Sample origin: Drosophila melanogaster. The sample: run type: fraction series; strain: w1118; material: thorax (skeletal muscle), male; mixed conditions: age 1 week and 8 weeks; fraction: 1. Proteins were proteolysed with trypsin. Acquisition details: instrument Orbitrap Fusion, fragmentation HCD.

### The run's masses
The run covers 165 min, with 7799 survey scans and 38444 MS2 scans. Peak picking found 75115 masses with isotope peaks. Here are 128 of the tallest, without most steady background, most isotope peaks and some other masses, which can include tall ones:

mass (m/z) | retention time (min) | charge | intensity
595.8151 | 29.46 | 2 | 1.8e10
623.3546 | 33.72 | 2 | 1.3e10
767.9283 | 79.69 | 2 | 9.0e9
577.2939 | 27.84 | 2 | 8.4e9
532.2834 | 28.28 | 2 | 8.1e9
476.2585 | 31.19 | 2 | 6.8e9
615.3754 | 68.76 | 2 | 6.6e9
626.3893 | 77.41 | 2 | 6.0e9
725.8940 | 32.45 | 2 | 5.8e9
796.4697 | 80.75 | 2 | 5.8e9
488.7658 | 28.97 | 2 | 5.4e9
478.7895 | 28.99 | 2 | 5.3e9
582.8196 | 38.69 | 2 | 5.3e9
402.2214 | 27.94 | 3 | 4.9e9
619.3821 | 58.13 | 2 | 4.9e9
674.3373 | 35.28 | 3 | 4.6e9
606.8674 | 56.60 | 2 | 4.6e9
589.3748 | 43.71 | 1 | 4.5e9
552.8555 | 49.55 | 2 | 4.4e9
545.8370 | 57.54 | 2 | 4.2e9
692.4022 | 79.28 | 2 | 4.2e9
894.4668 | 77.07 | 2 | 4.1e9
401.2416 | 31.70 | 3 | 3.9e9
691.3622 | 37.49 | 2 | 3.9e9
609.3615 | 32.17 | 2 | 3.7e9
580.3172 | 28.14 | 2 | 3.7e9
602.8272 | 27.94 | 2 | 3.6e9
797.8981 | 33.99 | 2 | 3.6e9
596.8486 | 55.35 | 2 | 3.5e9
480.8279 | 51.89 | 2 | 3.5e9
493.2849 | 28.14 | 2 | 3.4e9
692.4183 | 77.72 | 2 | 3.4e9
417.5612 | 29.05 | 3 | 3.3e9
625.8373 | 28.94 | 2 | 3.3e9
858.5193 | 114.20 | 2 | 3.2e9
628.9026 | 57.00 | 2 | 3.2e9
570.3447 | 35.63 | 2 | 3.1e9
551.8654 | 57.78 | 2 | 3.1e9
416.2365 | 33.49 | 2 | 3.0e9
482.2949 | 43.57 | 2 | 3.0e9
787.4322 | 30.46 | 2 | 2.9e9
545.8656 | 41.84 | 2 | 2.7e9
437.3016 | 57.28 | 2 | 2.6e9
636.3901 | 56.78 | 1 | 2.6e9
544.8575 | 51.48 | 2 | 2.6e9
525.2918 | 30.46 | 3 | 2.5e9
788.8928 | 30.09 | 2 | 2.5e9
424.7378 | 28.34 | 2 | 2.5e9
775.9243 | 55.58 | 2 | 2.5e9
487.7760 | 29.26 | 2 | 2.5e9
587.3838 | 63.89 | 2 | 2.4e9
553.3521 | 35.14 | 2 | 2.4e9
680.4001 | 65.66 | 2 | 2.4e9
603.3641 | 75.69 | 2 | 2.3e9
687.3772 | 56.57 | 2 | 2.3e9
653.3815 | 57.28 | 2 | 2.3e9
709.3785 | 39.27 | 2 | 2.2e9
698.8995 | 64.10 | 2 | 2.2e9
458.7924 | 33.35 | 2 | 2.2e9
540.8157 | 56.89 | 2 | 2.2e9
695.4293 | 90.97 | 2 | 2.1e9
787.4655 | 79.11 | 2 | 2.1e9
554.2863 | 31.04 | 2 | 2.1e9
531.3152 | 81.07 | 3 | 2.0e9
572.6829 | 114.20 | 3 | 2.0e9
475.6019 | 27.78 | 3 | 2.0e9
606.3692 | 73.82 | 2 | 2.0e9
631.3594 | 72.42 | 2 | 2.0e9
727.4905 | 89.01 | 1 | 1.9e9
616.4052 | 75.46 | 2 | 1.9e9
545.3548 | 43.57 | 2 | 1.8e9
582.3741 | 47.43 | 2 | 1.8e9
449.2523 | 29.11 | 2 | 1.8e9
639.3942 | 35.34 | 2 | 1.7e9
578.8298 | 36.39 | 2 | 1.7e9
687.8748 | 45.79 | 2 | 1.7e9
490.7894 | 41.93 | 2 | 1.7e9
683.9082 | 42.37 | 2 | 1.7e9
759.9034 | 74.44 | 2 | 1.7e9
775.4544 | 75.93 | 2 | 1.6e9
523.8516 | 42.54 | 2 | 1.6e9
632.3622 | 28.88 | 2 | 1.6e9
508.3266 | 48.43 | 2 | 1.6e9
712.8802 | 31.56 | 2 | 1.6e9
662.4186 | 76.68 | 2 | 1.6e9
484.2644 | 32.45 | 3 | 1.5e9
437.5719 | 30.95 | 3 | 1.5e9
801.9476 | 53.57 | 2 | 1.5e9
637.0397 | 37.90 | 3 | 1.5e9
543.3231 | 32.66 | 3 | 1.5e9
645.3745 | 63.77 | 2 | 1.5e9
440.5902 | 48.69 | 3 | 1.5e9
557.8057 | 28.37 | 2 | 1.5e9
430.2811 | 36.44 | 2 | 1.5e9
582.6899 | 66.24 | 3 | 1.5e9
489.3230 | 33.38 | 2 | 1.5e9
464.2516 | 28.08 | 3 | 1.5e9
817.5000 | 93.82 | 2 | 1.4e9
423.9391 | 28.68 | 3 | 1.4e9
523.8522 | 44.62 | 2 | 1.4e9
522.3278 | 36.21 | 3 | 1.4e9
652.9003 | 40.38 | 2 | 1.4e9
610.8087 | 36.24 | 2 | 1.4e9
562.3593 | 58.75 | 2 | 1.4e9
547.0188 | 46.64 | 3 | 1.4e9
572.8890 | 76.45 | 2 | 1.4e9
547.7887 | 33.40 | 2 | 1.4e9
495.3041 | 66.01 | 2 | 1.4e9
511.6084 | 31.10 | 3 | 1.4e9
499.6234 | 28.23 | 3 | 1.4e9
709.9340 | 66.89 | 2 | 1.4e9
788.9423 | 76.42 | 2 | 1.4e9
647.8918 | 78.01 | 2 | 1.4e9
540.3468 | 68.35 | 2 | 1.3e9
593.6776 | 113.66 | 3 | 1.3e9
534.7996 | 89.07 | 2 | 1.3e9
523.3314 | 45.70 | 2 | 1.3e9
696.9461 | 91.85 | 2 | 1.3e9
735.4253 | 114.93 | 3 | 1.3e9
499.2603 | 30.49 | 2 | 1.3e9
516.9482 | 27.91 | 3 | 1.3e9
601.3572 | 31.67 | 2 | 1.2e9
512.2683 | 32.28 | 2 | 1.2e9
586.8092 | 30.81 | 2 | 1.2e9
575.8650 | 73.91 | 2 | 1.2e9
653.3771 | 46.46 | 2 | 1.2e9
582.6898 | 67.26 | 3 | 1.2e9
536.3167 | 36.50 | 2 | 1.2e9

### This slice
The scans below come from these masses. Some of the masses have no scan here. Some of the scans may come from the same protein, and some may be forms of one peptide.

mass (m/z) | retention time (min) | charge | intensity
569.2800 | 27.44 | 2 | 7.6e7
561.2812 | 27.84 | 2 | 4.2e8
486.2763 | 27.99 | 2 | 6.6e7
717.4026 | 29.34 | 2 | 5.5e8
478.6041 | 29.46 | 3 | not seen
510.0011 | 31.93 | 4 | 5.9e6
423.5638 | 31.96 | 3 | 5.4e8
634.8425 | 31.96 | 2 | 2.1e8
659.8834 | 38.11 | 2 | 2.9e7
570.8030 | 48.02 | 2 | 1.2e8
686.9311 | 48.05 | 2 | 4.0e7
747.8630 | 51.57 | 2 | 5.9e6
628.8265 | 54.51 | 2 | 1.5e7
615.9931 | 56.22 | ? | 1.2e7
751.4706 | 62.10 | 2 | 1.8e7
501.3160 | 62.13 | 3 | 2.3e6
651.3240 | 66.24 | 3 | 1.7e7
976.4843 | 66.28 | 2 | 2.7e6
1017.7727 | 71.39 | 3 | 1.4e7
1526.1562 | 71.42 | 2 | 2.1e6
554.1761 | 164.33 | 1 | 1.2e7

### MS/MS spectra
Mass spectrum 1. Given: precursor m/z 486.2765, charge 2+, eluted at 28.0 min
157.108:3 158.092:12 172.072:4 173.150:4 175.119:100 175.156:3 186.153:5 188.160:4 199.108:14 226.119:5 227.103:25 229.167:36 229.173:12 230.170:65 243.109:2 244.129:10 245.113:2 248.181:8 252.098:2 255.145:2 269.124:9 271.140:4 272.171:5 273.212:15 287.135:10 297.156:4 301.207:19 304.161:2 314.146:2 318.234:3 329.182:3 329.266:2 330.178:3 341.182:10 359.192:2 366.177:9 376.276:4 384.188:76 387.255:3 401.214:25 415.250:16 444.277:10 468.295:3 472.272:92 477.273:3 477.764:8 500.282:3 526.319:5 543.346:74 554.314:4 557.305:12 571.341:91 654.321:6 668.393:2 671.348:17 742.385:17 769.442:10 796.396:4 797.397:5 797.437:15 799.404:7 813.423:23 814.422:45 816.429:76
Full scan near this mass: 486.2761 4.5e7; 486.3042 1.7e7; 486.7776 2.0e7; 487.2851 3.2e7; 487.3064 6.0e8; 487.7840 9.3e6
Likeliest peptide: [+229.1629]-ANGVPER (prob. 99%)
Source protein: ATP-binding cassette sub-family F member 2 (Dmel\CG9281, Q9VXR5)
Fragment ions:
157.108 → y1-H2O+
158.092 → y1-NH3+
172.072 → NG internal
175.119 → y1+
199.108 → PE-CO internal
227.103 → PE internal
230.170 → intact tag
271.140 → NGV internal
273.212 → a1+
287.135 → y2-NH3+
301.207 → b1+
304.161 → y2+
384.188 → y3-NH3+
387.255 → a2+
401.214 → y3+
415.250 → b2+
444.277 → a3+
472.272 → b3+
477.273 → prec-H2O++
477.764 → prec-NH3++
500.282 → y4+
543.346 → a4+
554.314 → b4-NH3+
557.305 → y5+
571.341 → b4+
654.321 → y6-NH3+
668.393 → b5+
671.348 → y6+
769.442 → a6+
797.437 → b6+

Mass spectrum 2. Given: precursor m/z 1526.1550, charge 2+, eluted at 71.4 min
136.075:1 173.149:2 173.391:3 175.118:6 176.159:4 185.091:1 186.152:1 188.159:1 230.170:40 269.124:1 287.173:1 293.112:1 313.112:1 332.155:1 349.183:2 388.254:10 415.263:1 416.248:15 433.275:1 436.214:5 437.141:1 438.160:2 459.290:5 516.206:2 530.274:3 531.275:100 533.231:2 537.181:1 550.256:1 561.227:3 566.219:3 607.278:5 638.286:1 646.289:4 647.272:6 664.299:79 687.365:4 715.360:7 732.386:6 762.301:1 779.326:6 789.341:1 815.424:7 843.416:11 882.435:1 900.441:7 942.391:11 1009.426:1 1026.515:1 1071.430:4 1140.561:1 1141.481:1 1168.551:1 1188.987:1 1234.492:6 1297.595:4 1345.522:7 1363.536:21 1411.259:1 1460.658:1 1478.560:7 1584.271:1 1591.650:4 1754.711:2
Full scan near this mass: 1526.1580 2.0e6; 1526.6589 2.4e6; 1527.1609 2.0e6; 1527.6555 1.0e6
Likeliest peptide: [+229.1629]-WDPSQGPGNEYIDEYEYDGGNSSSR (prob. 99%)
Source protein: Spectrin beta chain (beta-Spec, Q00963)
Fragment ions:
136.075 → imm(Y)
175.118 → y1+
185.091 → PS internal
230.170 → intact tag
269.124 → PGN internal
293.112 → EY internal
332.155 → y3-NH3+
349.183 → y3+
388.254 → a1+
416.248 → b1+
436.214 → y4+
531.275 → b2+
533.231 → y5-NH3+
537.181 → DEYE internal
550.256 → y5+
561.227 → PGNEY internal
607.278 → y6+
646.289 → y7-H2O+
647.272 → y7-NH3+
664.299 → y7+
687.365 → a4+
715.360 → b4+
762.301 → y8-NH3+
779.326 → y8+
815.424 → a5+
843.416 → b5+
882.435 → b6-H2O+
900.441 → b6+
942.391 → y9+
1071.430 → y10+
1140.561 → a9+
1168.551 → b9+
1234.492 → y11+
1297.595 → b10+
1345.522 → y12-H2O+
1363.536 → y12+
1460.658 → b11+
1478.560 → y13+
1591.650 → y14+
1754.711 → y15+

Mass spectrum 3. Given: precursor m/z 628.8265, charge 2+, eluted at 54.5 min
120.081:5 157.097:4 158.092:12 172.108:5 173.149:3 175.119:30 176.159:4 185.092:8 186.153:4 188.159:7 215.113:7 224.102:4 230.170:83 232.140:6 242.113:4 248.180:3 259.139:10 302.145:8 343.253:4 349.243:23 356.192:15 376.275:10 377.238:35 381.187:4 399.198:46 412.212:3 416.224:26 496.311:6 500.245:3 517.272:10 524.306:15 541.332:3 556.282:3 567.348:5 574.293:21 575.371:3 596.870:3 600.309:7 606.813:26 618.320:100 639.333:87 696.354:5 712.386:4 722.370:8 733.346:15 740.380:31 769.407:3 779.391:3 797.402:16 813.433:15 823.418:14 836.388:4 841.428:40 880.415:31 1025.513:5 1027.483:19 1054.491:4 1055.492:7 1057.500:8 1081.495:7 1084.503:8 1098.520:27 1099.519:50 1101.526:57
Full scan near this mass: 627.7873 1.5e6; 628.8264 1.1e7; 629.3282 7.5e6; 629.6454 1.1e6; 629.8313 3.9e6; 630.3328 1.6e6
Likeliest peptide: [+229.1629]-FFDTTPSGR (prob. 99%)
Source protein: RE51716p (CG5789, A8WHL5)
Fragment ions:
120.081 → imm(F)
157.097 → PS-CO internal
158.092 → y1-NH3+
175.119 → y1+
185.092 → PS internal
215.113 → y2-NH3+
224.102 → PSG-H2O internal
230.170 → intact tag
232.140 → y2+
242.113 → PSG internal
259.139 → y5++
302.145 → y3-NH3+
349.243 → a1+
377.238 → b1+
399.198 → y4-NH3+
416.224 → y4+
496.311 → a2+
500.245 → y5-NH3+
517.272 → y5+
524.306 → b2+
600.309 → y6-H2O+
618.320 → y6+
639.333 → b3+
712.386 → a4+
722.370 → b4-H2O+
733.346 → y7+
740.380 → b4+
813.433 → a5+
823.418 → b5-H2O+
841.428 → b5+
880.415 → y8+
1025.513 → b7+

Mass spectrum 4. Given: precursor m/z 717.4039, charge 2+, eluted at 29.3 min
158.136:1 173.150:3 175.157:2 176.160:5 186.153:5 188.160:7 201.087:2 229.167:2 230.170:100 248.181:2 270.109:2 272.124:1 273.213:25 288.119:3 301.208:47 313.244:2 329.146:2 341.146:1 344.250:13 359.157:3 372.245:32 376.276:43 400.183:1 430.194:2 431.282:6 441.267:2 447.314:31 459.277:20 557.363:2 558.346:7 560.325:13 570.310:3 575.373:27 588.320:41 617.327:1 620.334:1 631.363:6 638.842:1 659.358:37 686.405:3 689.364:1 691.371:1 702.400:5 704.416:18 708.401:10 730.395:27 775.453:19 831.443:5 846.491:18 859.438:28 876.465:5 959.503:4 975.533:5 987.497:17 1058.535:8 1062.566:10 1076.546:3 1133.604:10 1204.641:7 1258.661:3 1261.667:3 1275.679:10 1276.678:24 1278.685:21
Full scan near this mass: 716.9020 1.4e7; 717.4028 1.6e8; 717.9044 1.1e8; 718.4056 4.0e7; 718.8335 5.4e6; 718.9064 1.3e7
Likeliest peptide: [+229.1629]-AASEAAEQAK[+229.1629] (prob. 99%)
Source protein: Spectrin beta chain (beta-Spec, Q00963)
Fragment ions:
201.087 → EA internal
230.170 → intact tag
270.109 → ASE-H2O internal
272.124 → EAA internal
273.213 → a1+
288.119 → ASE internal
301.208 → b1+
329.146 → AEQ internal
344.250 → a2+
359.157 → ASEA internal
372.245 → b2+
376.276 → y1+
400.183 → AAEQ internal
431.282 → a3+
441.267 → b3-H2O+
447.314 → y2+
459.277 → b3+
557.363 → y3-H2O+
558.346 → y3-NH3+
560.325 → a4+
570.310 → b4-H2O+
575.373 → y3+
588.320 → b4+
631.363 → a5+
659.358 → b5+
686.405 → y4-H2O+
702.400 → a6+
704.416 → y4+
708.401 → prec-H2O++
730.395 → b6+
775.453 → y5+
831.443 → a7+
846.491 → y6+
859.438 → b7+
959.503 → a8+
975.533 → y7+
987.497 → b8+
1058.535 → b9+
1062.566 → y8+
1133.604 → y9+

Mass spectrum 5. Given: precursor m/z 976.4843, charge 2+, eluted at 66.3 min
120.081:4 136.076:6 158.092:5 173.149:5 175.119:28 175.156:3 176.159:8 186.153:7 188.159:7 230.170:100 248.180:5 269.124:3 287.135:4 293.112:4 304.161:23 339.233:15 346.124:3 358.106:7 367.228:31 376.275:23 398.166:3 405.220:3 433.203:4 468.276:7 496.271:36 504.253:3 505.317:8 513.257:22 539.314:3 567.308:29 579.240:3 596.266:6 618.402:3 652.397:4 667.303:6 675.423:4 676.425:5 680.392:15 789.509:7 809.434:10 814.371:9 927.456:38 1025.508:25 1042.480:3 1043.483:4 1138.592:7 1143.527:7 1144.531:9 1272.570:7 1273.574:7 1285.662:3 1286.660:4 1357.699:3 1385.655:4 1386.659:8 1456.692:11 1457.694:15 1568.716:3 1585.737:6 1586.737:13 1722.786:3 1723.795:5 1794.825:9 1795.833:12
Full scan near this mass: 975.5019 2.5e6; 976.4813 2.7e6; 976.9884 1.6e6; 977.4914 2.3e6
Likeliest peptide: [+229.1629]-HEAIETDIFAYEER (prob. 99%)
Source protein: Spectrin beta chain (beta-Spec, Q00963)
Fragment ions:
120.081 → imm(F)
136.076 → imm(Y)
158.092 → y1-NH3+
175.119 → y1+
230.170 → intact tag
287.135 → y2-NH3+
293.112 → YE internal
304.161 → y2+
339.233 → a1+
346.124 → ETD internal
367.228 → b1+
433.203 → y3+
468.276 → a2+
496.271 → b2+
504.253 → b7-H2O++
513.257 → b7++
539.314 → a3+
567.308 → b3+
579.240 → y4-NH3+
596.266 → y4+
652.397 → a4+
667.303 → y5+
680.392 → b4+
809.434 → b5+
814.371 → y6+
927.456 → y7+
1025.508 → b7+
1042.480 → y8+
1043.483 → y8+ M+1
1138.592 → b8+
1143.527 → y9+
1144.531 → y9+ M+1
1272.570 → y10+
1273.574 → y10+ M+1
1285.662 → b9+
1286.660 → b9+ M+1
1385.655 → y11+
1456.692 → y12+
1457.694 → y12+ M+1
1568.716 → y13-NH3+
1585.737 → y13+

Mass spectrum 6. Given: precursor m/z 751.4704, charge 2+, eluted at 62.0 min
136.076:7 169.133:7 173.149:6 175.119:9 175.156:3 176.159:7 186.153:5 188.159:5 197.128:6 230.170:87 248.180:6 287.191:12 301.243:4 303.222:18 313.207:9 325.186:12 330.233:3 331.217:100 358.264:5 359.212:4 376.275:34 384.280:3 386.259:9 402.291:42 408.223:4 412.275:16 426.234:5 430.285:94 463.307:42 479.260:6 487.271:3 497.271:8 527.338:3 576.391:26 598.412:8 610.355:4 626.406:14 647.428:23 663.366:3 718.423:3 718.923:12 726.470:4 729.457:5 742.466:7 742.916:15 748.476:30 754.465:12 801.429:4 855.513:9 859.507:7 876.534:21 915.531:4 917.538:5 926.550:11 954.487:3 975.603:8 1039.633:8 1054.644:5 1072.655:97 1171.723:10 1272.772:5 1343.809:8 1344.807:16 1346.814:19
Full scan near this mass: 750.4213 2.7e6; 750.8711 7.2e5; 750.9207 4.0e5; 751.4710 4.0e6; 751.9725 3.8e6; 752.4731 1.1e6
Likeliest peptide: [+229.1629]-TVPVQTALSK[+229.1629] (prob. 99%)
Source protein: RE51716p (CG5789, A8WHL5)
Fragment ions:
169.133 → VP-CO internal
197.128 → VP internal
230.170 → intact tag
303.222 → a1+
325.186 → PVQ internal
331.217 → b1+
358.264 → y1-H2O+
376.275 → y1+
402.291 → a2+
412.275 → b2-H2O+
426.234 → PVQT internal
430.285 → b2+
463.307 → y2+
497.271 → PVQTA internal
527.338 → b3+
576.391 → y3+
598.412 → a4+
610.355 → PVQTAL internal
626.406 → b4+
647.428 → y4+
726.470 → a5+
742.466 → prec-H2O++
748.476 → y5+
754.465 → b5+
855.513 → b6+
859.507 → y6-NH3+
876.534 → y6+
926.550 → b7+
975.603 → y7+
1039.633 → b8+
1054.644 → y8-H2O+
1072.655 → y8+
1171.723 → y9+

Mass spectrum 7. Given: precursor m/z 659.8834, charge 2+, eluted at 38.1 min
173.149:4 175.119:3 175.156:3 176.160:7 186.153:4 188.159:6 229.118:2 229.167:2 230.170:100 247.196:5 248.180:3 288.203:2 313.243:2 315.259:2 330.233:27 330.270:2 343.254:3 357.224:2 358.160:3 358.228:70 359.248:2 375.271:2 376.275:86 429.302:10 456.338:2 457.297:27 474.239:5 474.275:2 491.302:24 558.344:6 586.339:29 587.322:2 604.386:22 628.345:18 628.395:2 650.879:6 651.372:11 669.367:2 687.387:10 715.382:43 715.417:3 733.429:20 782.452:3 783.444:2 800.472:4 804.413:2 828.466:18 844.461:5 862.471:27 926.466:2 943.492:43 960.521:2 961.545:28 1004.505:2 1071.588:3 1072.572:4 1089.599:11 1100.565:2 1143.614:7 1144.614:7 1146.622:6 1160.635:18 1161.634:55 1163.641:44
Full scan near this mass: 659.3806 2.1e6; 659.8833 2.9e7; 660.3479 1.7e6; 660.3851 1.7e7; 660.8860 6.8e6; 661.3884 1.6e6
Likeliest peptide: [+229.1629]-QVEEIDK[+229.1629] (prob. 90%)
Source protein: Spectrin beta chain (beta-Spec, Q00963)
Fragment ions:
229.118 → VE internal
230.170 → intact tag
330.233 → a1+
358.160 → VEE internal
358.228 → b1+
359.248 → y1-NH3+
376.275 → y1+
429.302 → a2+
457.297 → b2+
474.275 → y2-NH3+
491.302 → y2+
558.344 → a3+
586.339 → b3+
604.386 → y3+
650.879 → prec-H2O++
651.372 → prec-NH3++
687.387 → a4+
715.382 → b4+
715.417 → y4-H2O+
733.429 → y4+
800.472 → a5+
828.466 → b5+
844.461 → y5-H2O+
862.471 → y5+
926.466 → b6-NH3+
943.492 → b6+
961.545 → y6+

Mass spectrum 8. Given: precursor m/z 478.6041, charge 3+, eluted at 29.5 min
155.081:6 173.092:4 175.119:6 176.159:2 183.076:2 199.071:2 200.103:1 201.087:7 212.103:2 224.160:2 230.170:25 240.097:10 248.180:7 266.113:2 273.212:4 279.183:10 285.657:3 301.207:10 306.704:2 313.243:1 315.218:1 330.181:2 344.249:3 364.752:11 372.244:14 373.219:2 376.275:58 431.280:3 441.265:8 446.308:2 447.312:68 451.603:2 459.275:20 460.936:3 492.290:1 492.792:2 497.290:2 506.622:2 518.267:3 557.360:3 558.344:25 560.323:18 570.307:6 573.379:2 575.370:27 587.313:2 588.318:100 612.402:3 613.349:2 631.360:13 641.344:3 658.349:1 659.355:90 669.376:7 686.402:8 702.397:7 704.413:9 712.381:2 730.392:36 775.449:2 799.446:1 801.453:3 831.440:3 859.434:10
Same neutral mass as scan 4, in a different charge state and at about the same time. The peaks in common include scan 4's b5+, b6+, b7+, y1+, y2+, y3+, y4+ and y5+.
Likeliest peptide: [+229.1629]-AASEAAEQAK[+229.1629] (prob. 99%)
Source protein: Spectrin beta chain (beta-Spec, Q00963)
Fragment ions:
173.092 → EA-CO internal
183.076 → EA-H2O internal
200.103 → QA internal
201.087 → EA internal
224.160 → y2++
230.170 → intact tag
273.212 → a1+
301.207 → b1+
344.249 → a2+
372.244 → b2+
376.275 → y1+
431.280 → a3+
441.265 → b3-H2O+
447.312 → y2+
459.275 → b3+
557.360 → y3-H2O+
558.344 → y3-NH3+
560.323 → a4+
570.307 → b4-H2O+
575.370 → y3+
588.318 → b4+
631.360 → a5+
641.344 → b5-H2O+
659.355 → b5+
686.402 → y4-H2O+
702.397 → a6+
704.413 → y4+
712.381 → b6-H2O+
730.392 → b6+
775.449 → y5+
831.440 → a7+
859.434 → b7+

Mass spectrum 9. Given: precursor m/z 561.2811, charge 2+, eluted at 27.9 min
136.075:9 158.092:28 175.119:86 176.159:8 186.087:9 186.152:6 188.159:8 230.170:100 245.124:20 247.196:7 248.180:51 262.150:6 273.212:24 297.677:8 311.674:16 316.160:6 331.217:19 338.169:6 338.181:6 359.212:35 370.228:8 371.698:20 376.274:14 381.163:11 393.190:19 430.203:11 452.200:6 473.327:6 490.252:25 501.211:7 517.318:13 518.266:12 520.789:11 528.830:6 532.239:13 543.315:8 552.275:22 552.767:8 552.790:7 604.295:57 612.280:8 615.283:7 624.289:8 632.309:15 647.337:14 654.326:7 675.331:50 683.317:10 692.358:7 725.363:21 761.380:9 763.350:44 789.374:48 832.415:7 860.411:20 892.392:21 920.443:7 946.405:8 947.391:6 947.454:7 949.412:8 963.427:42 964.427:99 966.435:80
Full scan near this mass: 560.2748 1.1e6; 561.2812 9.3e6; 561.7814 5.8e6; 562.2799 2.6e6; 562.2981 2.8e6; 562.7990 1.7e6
Likeliest peptide: [+229.1629]-EMNANASR (prob. 99%)
Source protein: Spectrin beta chain (beta-Spec, Q00963)
Fragment ions:
158.092 → y1-NH3+
175.119 → y1+
186.087 → NA internal
230.170 → intact tag
245.124 → y2-NH3+
262.150 → y2+
316.160 → y3-NH3+
331.217 → a1+
359.212 → b1+
430.203 → y4-NH3+
490.252 → b2+
518.266 → y5+
552.275 → prec-H2O++
552.767 → prec-NH3++
604.295 → b3+
615.283 → y6-NH3+
632.309 → y6+
647.337 → a4+
675.331 → b4+
761.380 → a5+
763.350 → y7+
789.374 → b5+
832.415 → a6+
860.411 → b6+

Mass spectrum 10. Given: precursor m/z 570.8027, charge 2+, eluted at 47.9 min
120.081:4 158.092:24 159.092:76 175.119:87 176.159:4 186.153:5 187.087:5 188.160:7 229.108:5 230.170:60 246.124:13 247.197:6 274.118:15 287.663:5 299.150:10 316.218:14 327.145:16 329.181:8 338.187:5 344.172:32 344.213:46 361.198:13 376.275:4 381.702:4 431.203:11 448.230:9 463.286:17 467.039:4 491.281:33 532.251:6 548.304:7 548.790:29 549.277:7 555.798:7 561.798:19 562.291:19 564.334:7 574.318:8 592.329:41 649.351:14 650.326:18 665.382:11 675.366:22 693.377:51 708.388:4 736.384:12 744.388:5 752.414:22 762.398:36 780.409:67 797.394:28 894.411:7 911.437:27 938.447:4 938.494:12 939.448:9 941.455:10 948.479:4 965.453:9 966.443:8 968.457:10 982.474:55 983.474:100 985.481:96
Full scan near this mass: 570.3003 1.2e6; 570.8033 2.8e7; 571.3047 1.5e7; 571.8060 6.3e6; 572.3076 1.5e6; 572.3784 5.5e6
Likeliest peptide: [+229.1629]-NFTTSWR (prob. 99%)
Source protein: Spectrin beta chain (beta-Spec, Q00963)
Fragment ions:
120.081 → imm(F)
158.092 → y1-NH3+
159.092 → imm(W)
175.119 → y1+
230.170 → intact tag
246.124 → SW-CO internal
274.118 → SW internal
316.218 → a1+
344.172 → y2-NH3+
344.213 → b1+
361.198 → y2+
431.203 → y3-NH3+
448.230 → y3+
463.286 → a2+
491.281 → b2+
532.251 → y4-NH3+
549.277 → y4+
561.798 → prec-H2O++
562.291 → prec-NH3++
564.334 → a3+
574.318 → b3-H2O+
592.329 → b3+
650.326 → y5+
665.382 → a4+
675.366 → b4-H2O+
693.377 → b4+
752.414 → a5+
762.398 → b5-H2O+
780.409 → b5+
797.394 → y6+
948.479 → b6-H2O+

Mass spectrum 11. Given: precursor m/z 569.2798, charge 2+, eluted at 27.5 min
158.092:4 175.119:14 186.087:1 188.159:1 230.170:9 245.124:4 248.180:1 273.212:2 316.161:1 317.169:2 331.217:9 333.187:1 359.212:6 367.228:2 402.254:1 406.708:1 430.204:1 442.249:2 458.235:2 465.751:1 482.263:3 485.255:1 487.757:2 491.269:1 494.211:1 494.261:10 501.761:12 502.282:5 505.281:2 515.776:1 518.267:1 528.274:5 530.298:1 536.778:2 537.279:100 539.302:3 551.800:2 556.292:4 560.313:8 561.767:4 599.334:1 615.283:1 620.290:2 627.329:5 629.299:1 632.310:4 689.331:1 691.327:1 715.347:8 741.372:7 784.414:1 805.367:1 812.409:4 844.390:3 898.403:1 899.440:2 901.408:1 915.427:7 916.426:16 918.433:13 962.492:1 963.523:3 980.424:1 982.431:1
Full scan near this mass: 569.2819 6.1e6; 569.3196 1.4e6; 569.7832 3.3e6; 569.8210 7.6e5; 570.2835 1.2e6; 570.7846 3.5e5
Against scan 9, this peptide measures about 16.00 Da heavier. Shared peaks include scan 9's b1+, y1+, y5+ and y6+. Moved by the same mass: that scan's b3+ to 620.290, b4+ to 691.327, b5+ to 805.367.
Likeliest peptide: [+229.1629]-EM[+15.9949]NANASR (prob. 99%)
Source protein: Spectrin beta chain (beta-Spec, Q00963)
Fragment ions:
158.092 → y1-NH3+
175.119 → y1+
230.170 → intact tag
245.124 → y2-NH3+
316.161 → y3-NH3+
331.217 → a1+
333.187 → y3+
359.212 → b1+
430.204 → y4-NH3+
442.249 → b2-CH4SO+
518.267 → y5+
537.279 → prec-CH4SO++
556.292 → b3-CH4SO+
615.283 → y6-NH3+
620.290 → b3+
627.329 → b4-CH4SO+
632.310 → y6+
691.327 → b4+
715.347 → y7-CH4SO+
741.372 → b5-CH4SO+
805.367 → b5+
812.409 → b6-CH4SO+
899.440 → b7-CH4SO+

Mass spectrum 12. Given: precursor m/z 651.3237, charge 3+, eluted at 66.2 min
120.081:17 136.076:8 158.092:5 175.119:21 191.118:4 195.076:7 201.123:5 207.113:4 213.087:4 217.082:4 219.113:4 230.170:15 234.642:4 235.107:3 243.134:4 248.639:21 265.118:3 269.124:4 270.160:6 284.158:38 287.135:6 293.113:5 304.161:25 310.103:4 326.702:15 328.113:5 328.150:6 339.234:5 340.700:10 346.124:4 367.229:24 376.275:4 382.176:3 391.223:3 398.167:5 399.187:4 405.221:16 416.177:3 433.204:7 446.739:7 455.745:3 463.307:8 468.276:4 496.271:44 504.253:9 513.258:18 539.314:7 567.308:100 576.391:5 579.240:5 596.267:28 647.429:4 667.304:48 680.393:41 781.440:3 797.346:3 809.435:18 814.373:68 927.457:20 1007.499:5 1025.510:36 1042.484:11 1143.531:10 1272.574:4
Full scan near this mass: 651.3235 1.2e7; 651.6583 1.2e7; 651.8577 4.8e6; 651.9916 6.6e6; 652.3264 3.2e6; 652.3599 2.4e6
Same neutral mass as scan 5, in a different charge state and at about the same time. Shared peaks include scan 5's y3+, y4+, y5+, y6+, y7+, y8+, y9+ and y10+.
Likeliest peptide: [+229.1629]-HEAIETDIFAYEER (prob. 99%)
Source protein: Spectrin beta chain (beta-Spec, Q00963)
Fragment ions:
120.081 → imm(F)
136.076 → imm(Y)
158.092 → y1-NH3+
175.119 → y1+
191.118 → FA-CO internal
207.113 → AY-CO internal
217.082 → TD internal
219.113 → FA internal
230.170 → intact tag
235.107 → AY internal
243.134 → IE internal
248.639 → b2++
265.118 → YE-CO internal
284.158 → b3++
287.135 → y2-NH3+
293.113 → YE internal
304.161 → y2+
328.113 → ETD-H2O internal
339.234 → a1+
340.700 → b4++
346.124 → ETD internal
367.229 → b1+
382.176 → FAY internal
405.221 → b5++
416.177 → y3-NH3+
433.204 → y3+
446.739 → b6-H2O++
455.745 → b6++
468.276 → a2+
496.271 → b2+
504.253 → b7-H2O++
513.258 → b7++
539.314 → a3+
567.308 → b3+
579.240 → y4-NH3+
596.267 → y4+
667.304 → y5+
680.393 → b4+
781.440 → a5+
797.346 → y6-NH3+
809.435 → b5+
814.373 → y6+
927.457 → y7+
1007.499 → b7-H2O+
1025.510 → b7+
1042.484 → y8+
1143.531 → y9+
1272.574 → y10+

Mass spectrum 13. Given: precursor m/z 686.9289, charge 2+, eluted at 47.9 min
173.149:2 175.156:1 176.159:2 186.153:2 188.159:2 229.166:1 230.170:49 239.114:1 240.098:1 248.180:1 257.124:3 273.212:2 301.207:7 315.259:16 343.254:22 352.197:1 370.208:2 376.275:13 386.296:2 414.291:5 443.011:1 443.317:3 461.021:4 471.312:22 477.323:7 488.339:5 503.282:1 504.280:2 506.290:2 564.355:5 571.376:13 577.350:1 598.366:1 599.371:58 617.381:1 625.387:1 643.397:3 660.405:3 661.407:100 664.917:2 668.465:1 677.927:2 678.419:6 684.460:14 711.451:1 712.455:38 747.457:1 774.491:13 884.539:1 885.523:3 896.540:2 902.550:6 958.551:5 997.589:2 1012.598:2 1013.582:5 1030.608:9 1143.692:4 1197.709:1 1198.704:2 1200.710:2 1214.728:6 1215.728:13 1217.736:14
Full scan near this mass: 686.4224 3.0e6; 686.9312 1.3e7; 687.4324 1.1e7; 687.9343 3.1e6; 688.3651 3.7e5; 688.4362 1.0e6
Likeliest peptide: [+229.1629]-IQQIPSTK[+229.1629] (prob. 99%)
Source protein: ATP-binding cassette sub-family F member 2 (Dmel\CG9281, Q9VXR5)
Fragment ions:
230.170 → intact tag
257.124 → QQ internal
315.259 → a1+
343.254 → b1+
370.208 → QQI internal
376.275 → y1+
443.317 → a2+
471.312 → b2+
477.323 → y2+
564.355 → y3+
571.376 → a3+
599.371 → b3+
643.397 → y4-H2O+
661.407 → y4+
677.927 → prec-H2O++
678.419 → prec-NH3++
684.460 → a4+
712.455 → b4+
774.491 → y5+
884.539 → y6-H2O+
885.523 → y6-NH3+
896.540 → b6+
902.550 → y6+
997.589 → b7+
1012.598 → y7-H2O+
1013.582 → y7-NH3+
1030.608 → y7+

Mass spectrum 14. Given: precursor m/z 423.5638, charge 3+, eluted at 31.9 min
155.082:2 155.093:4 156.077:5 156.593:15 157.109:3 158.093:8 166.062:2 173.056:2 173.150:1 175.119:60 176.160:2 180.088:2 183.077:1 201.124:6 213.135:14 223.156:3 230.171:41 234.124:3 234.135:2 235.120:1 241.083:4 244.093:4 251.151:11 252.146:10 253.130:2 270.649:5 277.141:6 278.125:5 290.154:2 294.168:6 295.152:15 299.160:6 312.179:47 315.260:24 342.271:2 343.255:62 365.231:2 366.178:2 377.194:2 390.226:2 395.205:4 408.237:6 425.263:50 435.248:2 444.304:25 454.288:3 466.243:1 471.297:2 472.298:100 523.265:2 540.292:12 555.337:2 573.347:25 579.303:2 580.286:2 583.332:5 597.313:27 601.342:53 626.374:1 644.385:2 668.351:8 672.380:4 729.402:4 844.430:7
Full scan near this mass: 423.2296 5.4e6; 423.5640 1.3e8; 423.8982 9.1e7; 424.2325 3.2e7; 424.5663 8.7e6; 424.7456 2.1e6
Likeliest peptide: [+229.1629]-LEEAGDLHR (prob. 99%)
Source protein: Spectrin beta chain (beta-Spec, Q00963)
Fragment ions:
156.593 → y2++
157.109 → y1-H2O+
158.093 → y1-NH3+
173.056 → GD internal
175.119 → y1+
213.135 → y3++
223.156 → LH-CO internal
230.171 → intact tag
244.093 → AGD internal
251.151 → LH internal
270.649 → y4++
290.154 → y5-H2O++
294.168 → y2-H2O+
295.152 → y2-NH3+
299.160 → y5++
312.179 → y2+
315.260 → a1+
343.255 → b1+
366.178 → DLH internal
408.237 → y3-NH3+
425.263 → y3+
444.304 → a2+
454.288 → b2-H2O+
472.298 → b2+
523.265 → y4-NH3+
540.292 → y4+
573.347 → a3+
579.303 → y5-H2O+
580.286 → y5-NH3+
583.332 → b3-H2O+
597.313 → y5+
601.342 → b3+
644.385 → a4+
668.351 → y6+
672.380 → b4+
729.402 → b5+
844.430 → b6+

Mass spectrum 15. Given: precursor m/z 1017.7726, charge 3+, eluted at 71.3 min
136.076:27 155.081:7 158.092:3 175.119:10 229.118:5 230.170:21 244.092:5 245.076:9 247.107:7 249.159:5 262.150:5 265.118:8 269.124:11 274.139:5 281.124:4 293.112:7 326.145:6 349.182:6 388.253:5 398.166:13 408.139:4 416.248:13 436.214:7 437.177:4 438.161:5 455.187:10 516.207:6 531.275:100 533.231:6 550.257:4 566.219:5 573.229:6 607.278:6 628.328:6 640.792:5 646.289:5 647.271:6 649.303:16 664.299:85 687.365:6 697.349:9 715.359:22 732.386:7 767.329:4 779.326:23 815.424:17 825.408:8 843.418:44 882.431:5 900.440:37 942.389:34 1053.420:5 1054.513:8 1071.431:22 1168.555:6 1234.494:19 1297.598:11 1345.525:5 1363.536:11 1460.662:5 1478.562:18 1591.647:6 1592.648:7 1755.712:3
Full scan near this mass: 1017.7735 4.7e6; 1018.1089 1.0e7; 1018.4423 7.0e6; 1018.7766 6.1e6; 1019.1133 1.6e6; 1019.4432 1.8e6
Same neutral mass as scan 2, in a different charge state and at about the same time. The peaks in common include scan 2's y7+, y8+, y9+, y10+, y11+, y12+, y13+ and y14+.
Likeliest peptide: [+229.1629]-WDPSQGPGNEYIDEYEYDGGNSSSR (prob. 99%)
Source protein: Spectrin beta chain (beta-Spec, Q00963)
Fragment ions:
136.076 → imm(Y)
155.081 → GP internal
158.092 → y1-NH3+
175.119 → y1+
229.118 → ID internal
230.170 → intact tag
244.092 → NE internal
245.076 → DE internal
262.150 → y2+
265.118 → EY-CO internal
269.124 → PGN internal
293.112 → EY internal
326.145 → GPGN internal
349.182 → y3+
388.253 → a1+
398.166 → PGNE internal
408.139 → DEY internal
416.248 → b1+
436.214 → y4+
531.275 → b2+
533.231 → y5-NH3+
550.257 → y5+
607.278 → y6+
628.328 → b3+
646.289 → y7-H2O+
647.271 → y7-NH3+
664.299 → y7+
687.365 → a4+
697.349 → b4-H2O+
715.359 → b4+
779.326 → y8+
815.424 → a5+
825.408 → b5-H2O+
843.418 → b5+
882.431 → b6-H2O+
900.440 → b6+
942.389 → y9+
1053.420 → y10-H2O+
1054.513 → b8+
1071.431 → y10+
1168.555 → b9+
1234.494 → y11+
1297.598 → b10+
1345.525 → y12-H2O+
1363.536 → y12+
1460.662 → b11+
1478.562 → y13+
1591.647 → y14+
1592.648 → y14+ M+1

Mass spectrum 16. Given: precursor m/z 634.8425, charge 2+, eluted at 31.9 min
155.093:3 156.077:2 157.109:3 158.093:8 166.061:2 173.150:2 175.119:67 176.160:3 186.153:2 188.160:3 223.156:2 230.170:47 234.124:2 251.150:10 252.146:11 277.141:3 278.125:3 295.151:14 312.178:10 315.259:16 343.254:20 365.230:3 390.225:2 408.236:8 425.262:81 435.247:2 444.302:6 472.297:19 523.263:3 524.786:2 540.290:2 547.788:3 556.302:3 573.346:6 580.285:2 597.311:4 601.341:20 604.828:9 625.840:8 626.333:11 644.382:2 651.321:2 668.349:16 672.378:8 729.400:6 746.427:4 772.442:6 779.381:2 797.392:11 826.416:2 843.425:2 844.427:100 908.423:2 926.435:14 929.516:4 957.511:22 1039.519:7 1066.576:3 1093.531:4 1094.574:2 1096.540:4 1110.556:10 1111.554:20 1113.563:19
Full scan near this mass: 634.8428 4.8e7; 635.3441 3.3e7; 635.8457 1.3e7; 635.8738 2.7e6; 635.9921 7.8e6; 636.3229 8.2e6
Same neutral mass as scan 14, at another charge and at about the same time. Recurring here: scan 14's b5+, b6+, y1+, y2+, y3+, y4+, y5+ and y6+.
Likeliest peptide: [+229.1629]-LEEAGDLHR (prob. 99%)
Source protein: Spectrin beta chain (beta-Spec, Q00963)
Fragment ions:
157.109 → y1-H2O+
158.093 → y1-NH3+
175.119 → y1+
223.156 → LH-CO internal
230.170 → intact tag
251.150 → LH internal
295.151 → y2-NH3+
312.178 → y2+
315.259 → a1+
343.254 → b1+
408.236 → y3-NH3+
425.262 → y3+
444.302 → a2+
472.297 → b2+
523.263 → y4-NH3+
540.290 → y4+
547.788 → b8++
573.346 → a3+
580.285 → y5-NH3+
597.311 → y5+
601.341 → b3+
625.840 → prec-H2O++
626.333 → prec-NH3++
644.382 → a4+
651.321 → y6-NH3+
668.349 → y6+
672.378 → b4+
729.400 → b5+
779.381 → y7-H2O+
797.392 → y7+
826.416 → b6-H2O+
844.427 → b6+
908.423 → y8-H2O+
926.435 → y8+
929.516 → a7+
957.511 → b7+
1066.576 → a8+
1094.574 → b8+

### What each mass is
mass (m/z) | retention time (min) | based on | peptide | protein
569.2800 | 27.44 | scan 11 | [+229.1629]-EM[+15.9949]NANASR | beta-Spec
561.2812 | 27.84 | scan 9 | [+229.1629]-EMNANASR | beta-Spec
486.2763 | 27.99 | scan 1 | [+229.1629]-ANGVPER | ATP-binding cassette sub-family F member 2 (Q9VXR5)
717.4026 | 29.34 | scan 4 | [+229.1629]-AASEAAEQAK[+229.1629] | beta-Spec
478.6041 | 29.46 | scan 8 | [+229.1629]-AASEAAEQAK[+229.1629] | beta-Spec
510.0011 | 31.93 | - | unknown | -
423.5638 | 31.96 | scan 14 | [+229.1629]-LEEAGDLHR | beta-Spec
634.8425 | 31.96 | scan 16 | [+229.1629]-LEEAGDLHR | beta-Spec
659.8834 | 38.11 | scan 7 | [+229.1629]-QVEEIDK[+229.1629] | beta-Spec
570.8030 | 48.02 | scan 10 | [+229.1629]-NFTTSWR | beta-Spec
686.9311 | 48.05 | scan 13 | [+229.1629]-IQQIPSTK[+229.1629] | ATP-binding cassette sub-family F member 2 (Q9VXR5)
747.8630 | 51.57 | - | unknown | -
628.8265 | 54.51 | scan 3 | [+229.1629]-FFDTTPSGR | RE51716p (A8WHL5)
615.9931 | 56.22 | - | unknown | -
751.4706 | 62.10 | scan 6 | [+229.1629]-TVPVQTALSK[+229.1629] | RE51716p (A8WHL5)
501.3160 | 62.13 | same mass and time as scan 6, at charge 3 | [+229.1629]-TVPVQTALSK[+229.1629] | RE51716p (A8WHL5)
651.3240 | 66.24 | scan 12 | [+229.1629]-HEAIETDIFAYEER | beta-Spec
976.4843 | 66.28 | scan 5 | [+229.1629]-HEAIETDIFAYEER | beta-Spec
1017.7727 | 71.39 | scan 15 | [+229.1629]-WDPSQGPGNEYIDEYEYDGGNSSSR | beta-Spec
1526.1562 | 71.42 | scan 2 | [+229.1629]-WDPSQGPGNEYIDEYEYDGGNSSSR | beta-Spec
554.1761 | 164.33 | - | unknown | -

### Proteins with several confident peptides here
- Scans 1 and 13: 2 peptides of ATP-binding cassette sub-family F member 2 (Dmel\CG9281, Q9VXR5). These scans cover residues 21-28 and 30-36 of its 611 residues.
- Scans 2, 4, 5, 7, 8, 9, 10, 11, 12, 14, 15 and 16: 7 peptides of Spectrin beta chain (beta-Spec, Q00963). These scans cover residues 10-34, 193-199, 460-473, 894-901, 1055-1063, 1435-1441 and 2111-2120 of its 2291 residues.
- Scans 3 and 6: 2 peptides of RE51716p (CG5789, A8WHL5). These scans cover residues 326-335 and 909-917 of its 1402 residues.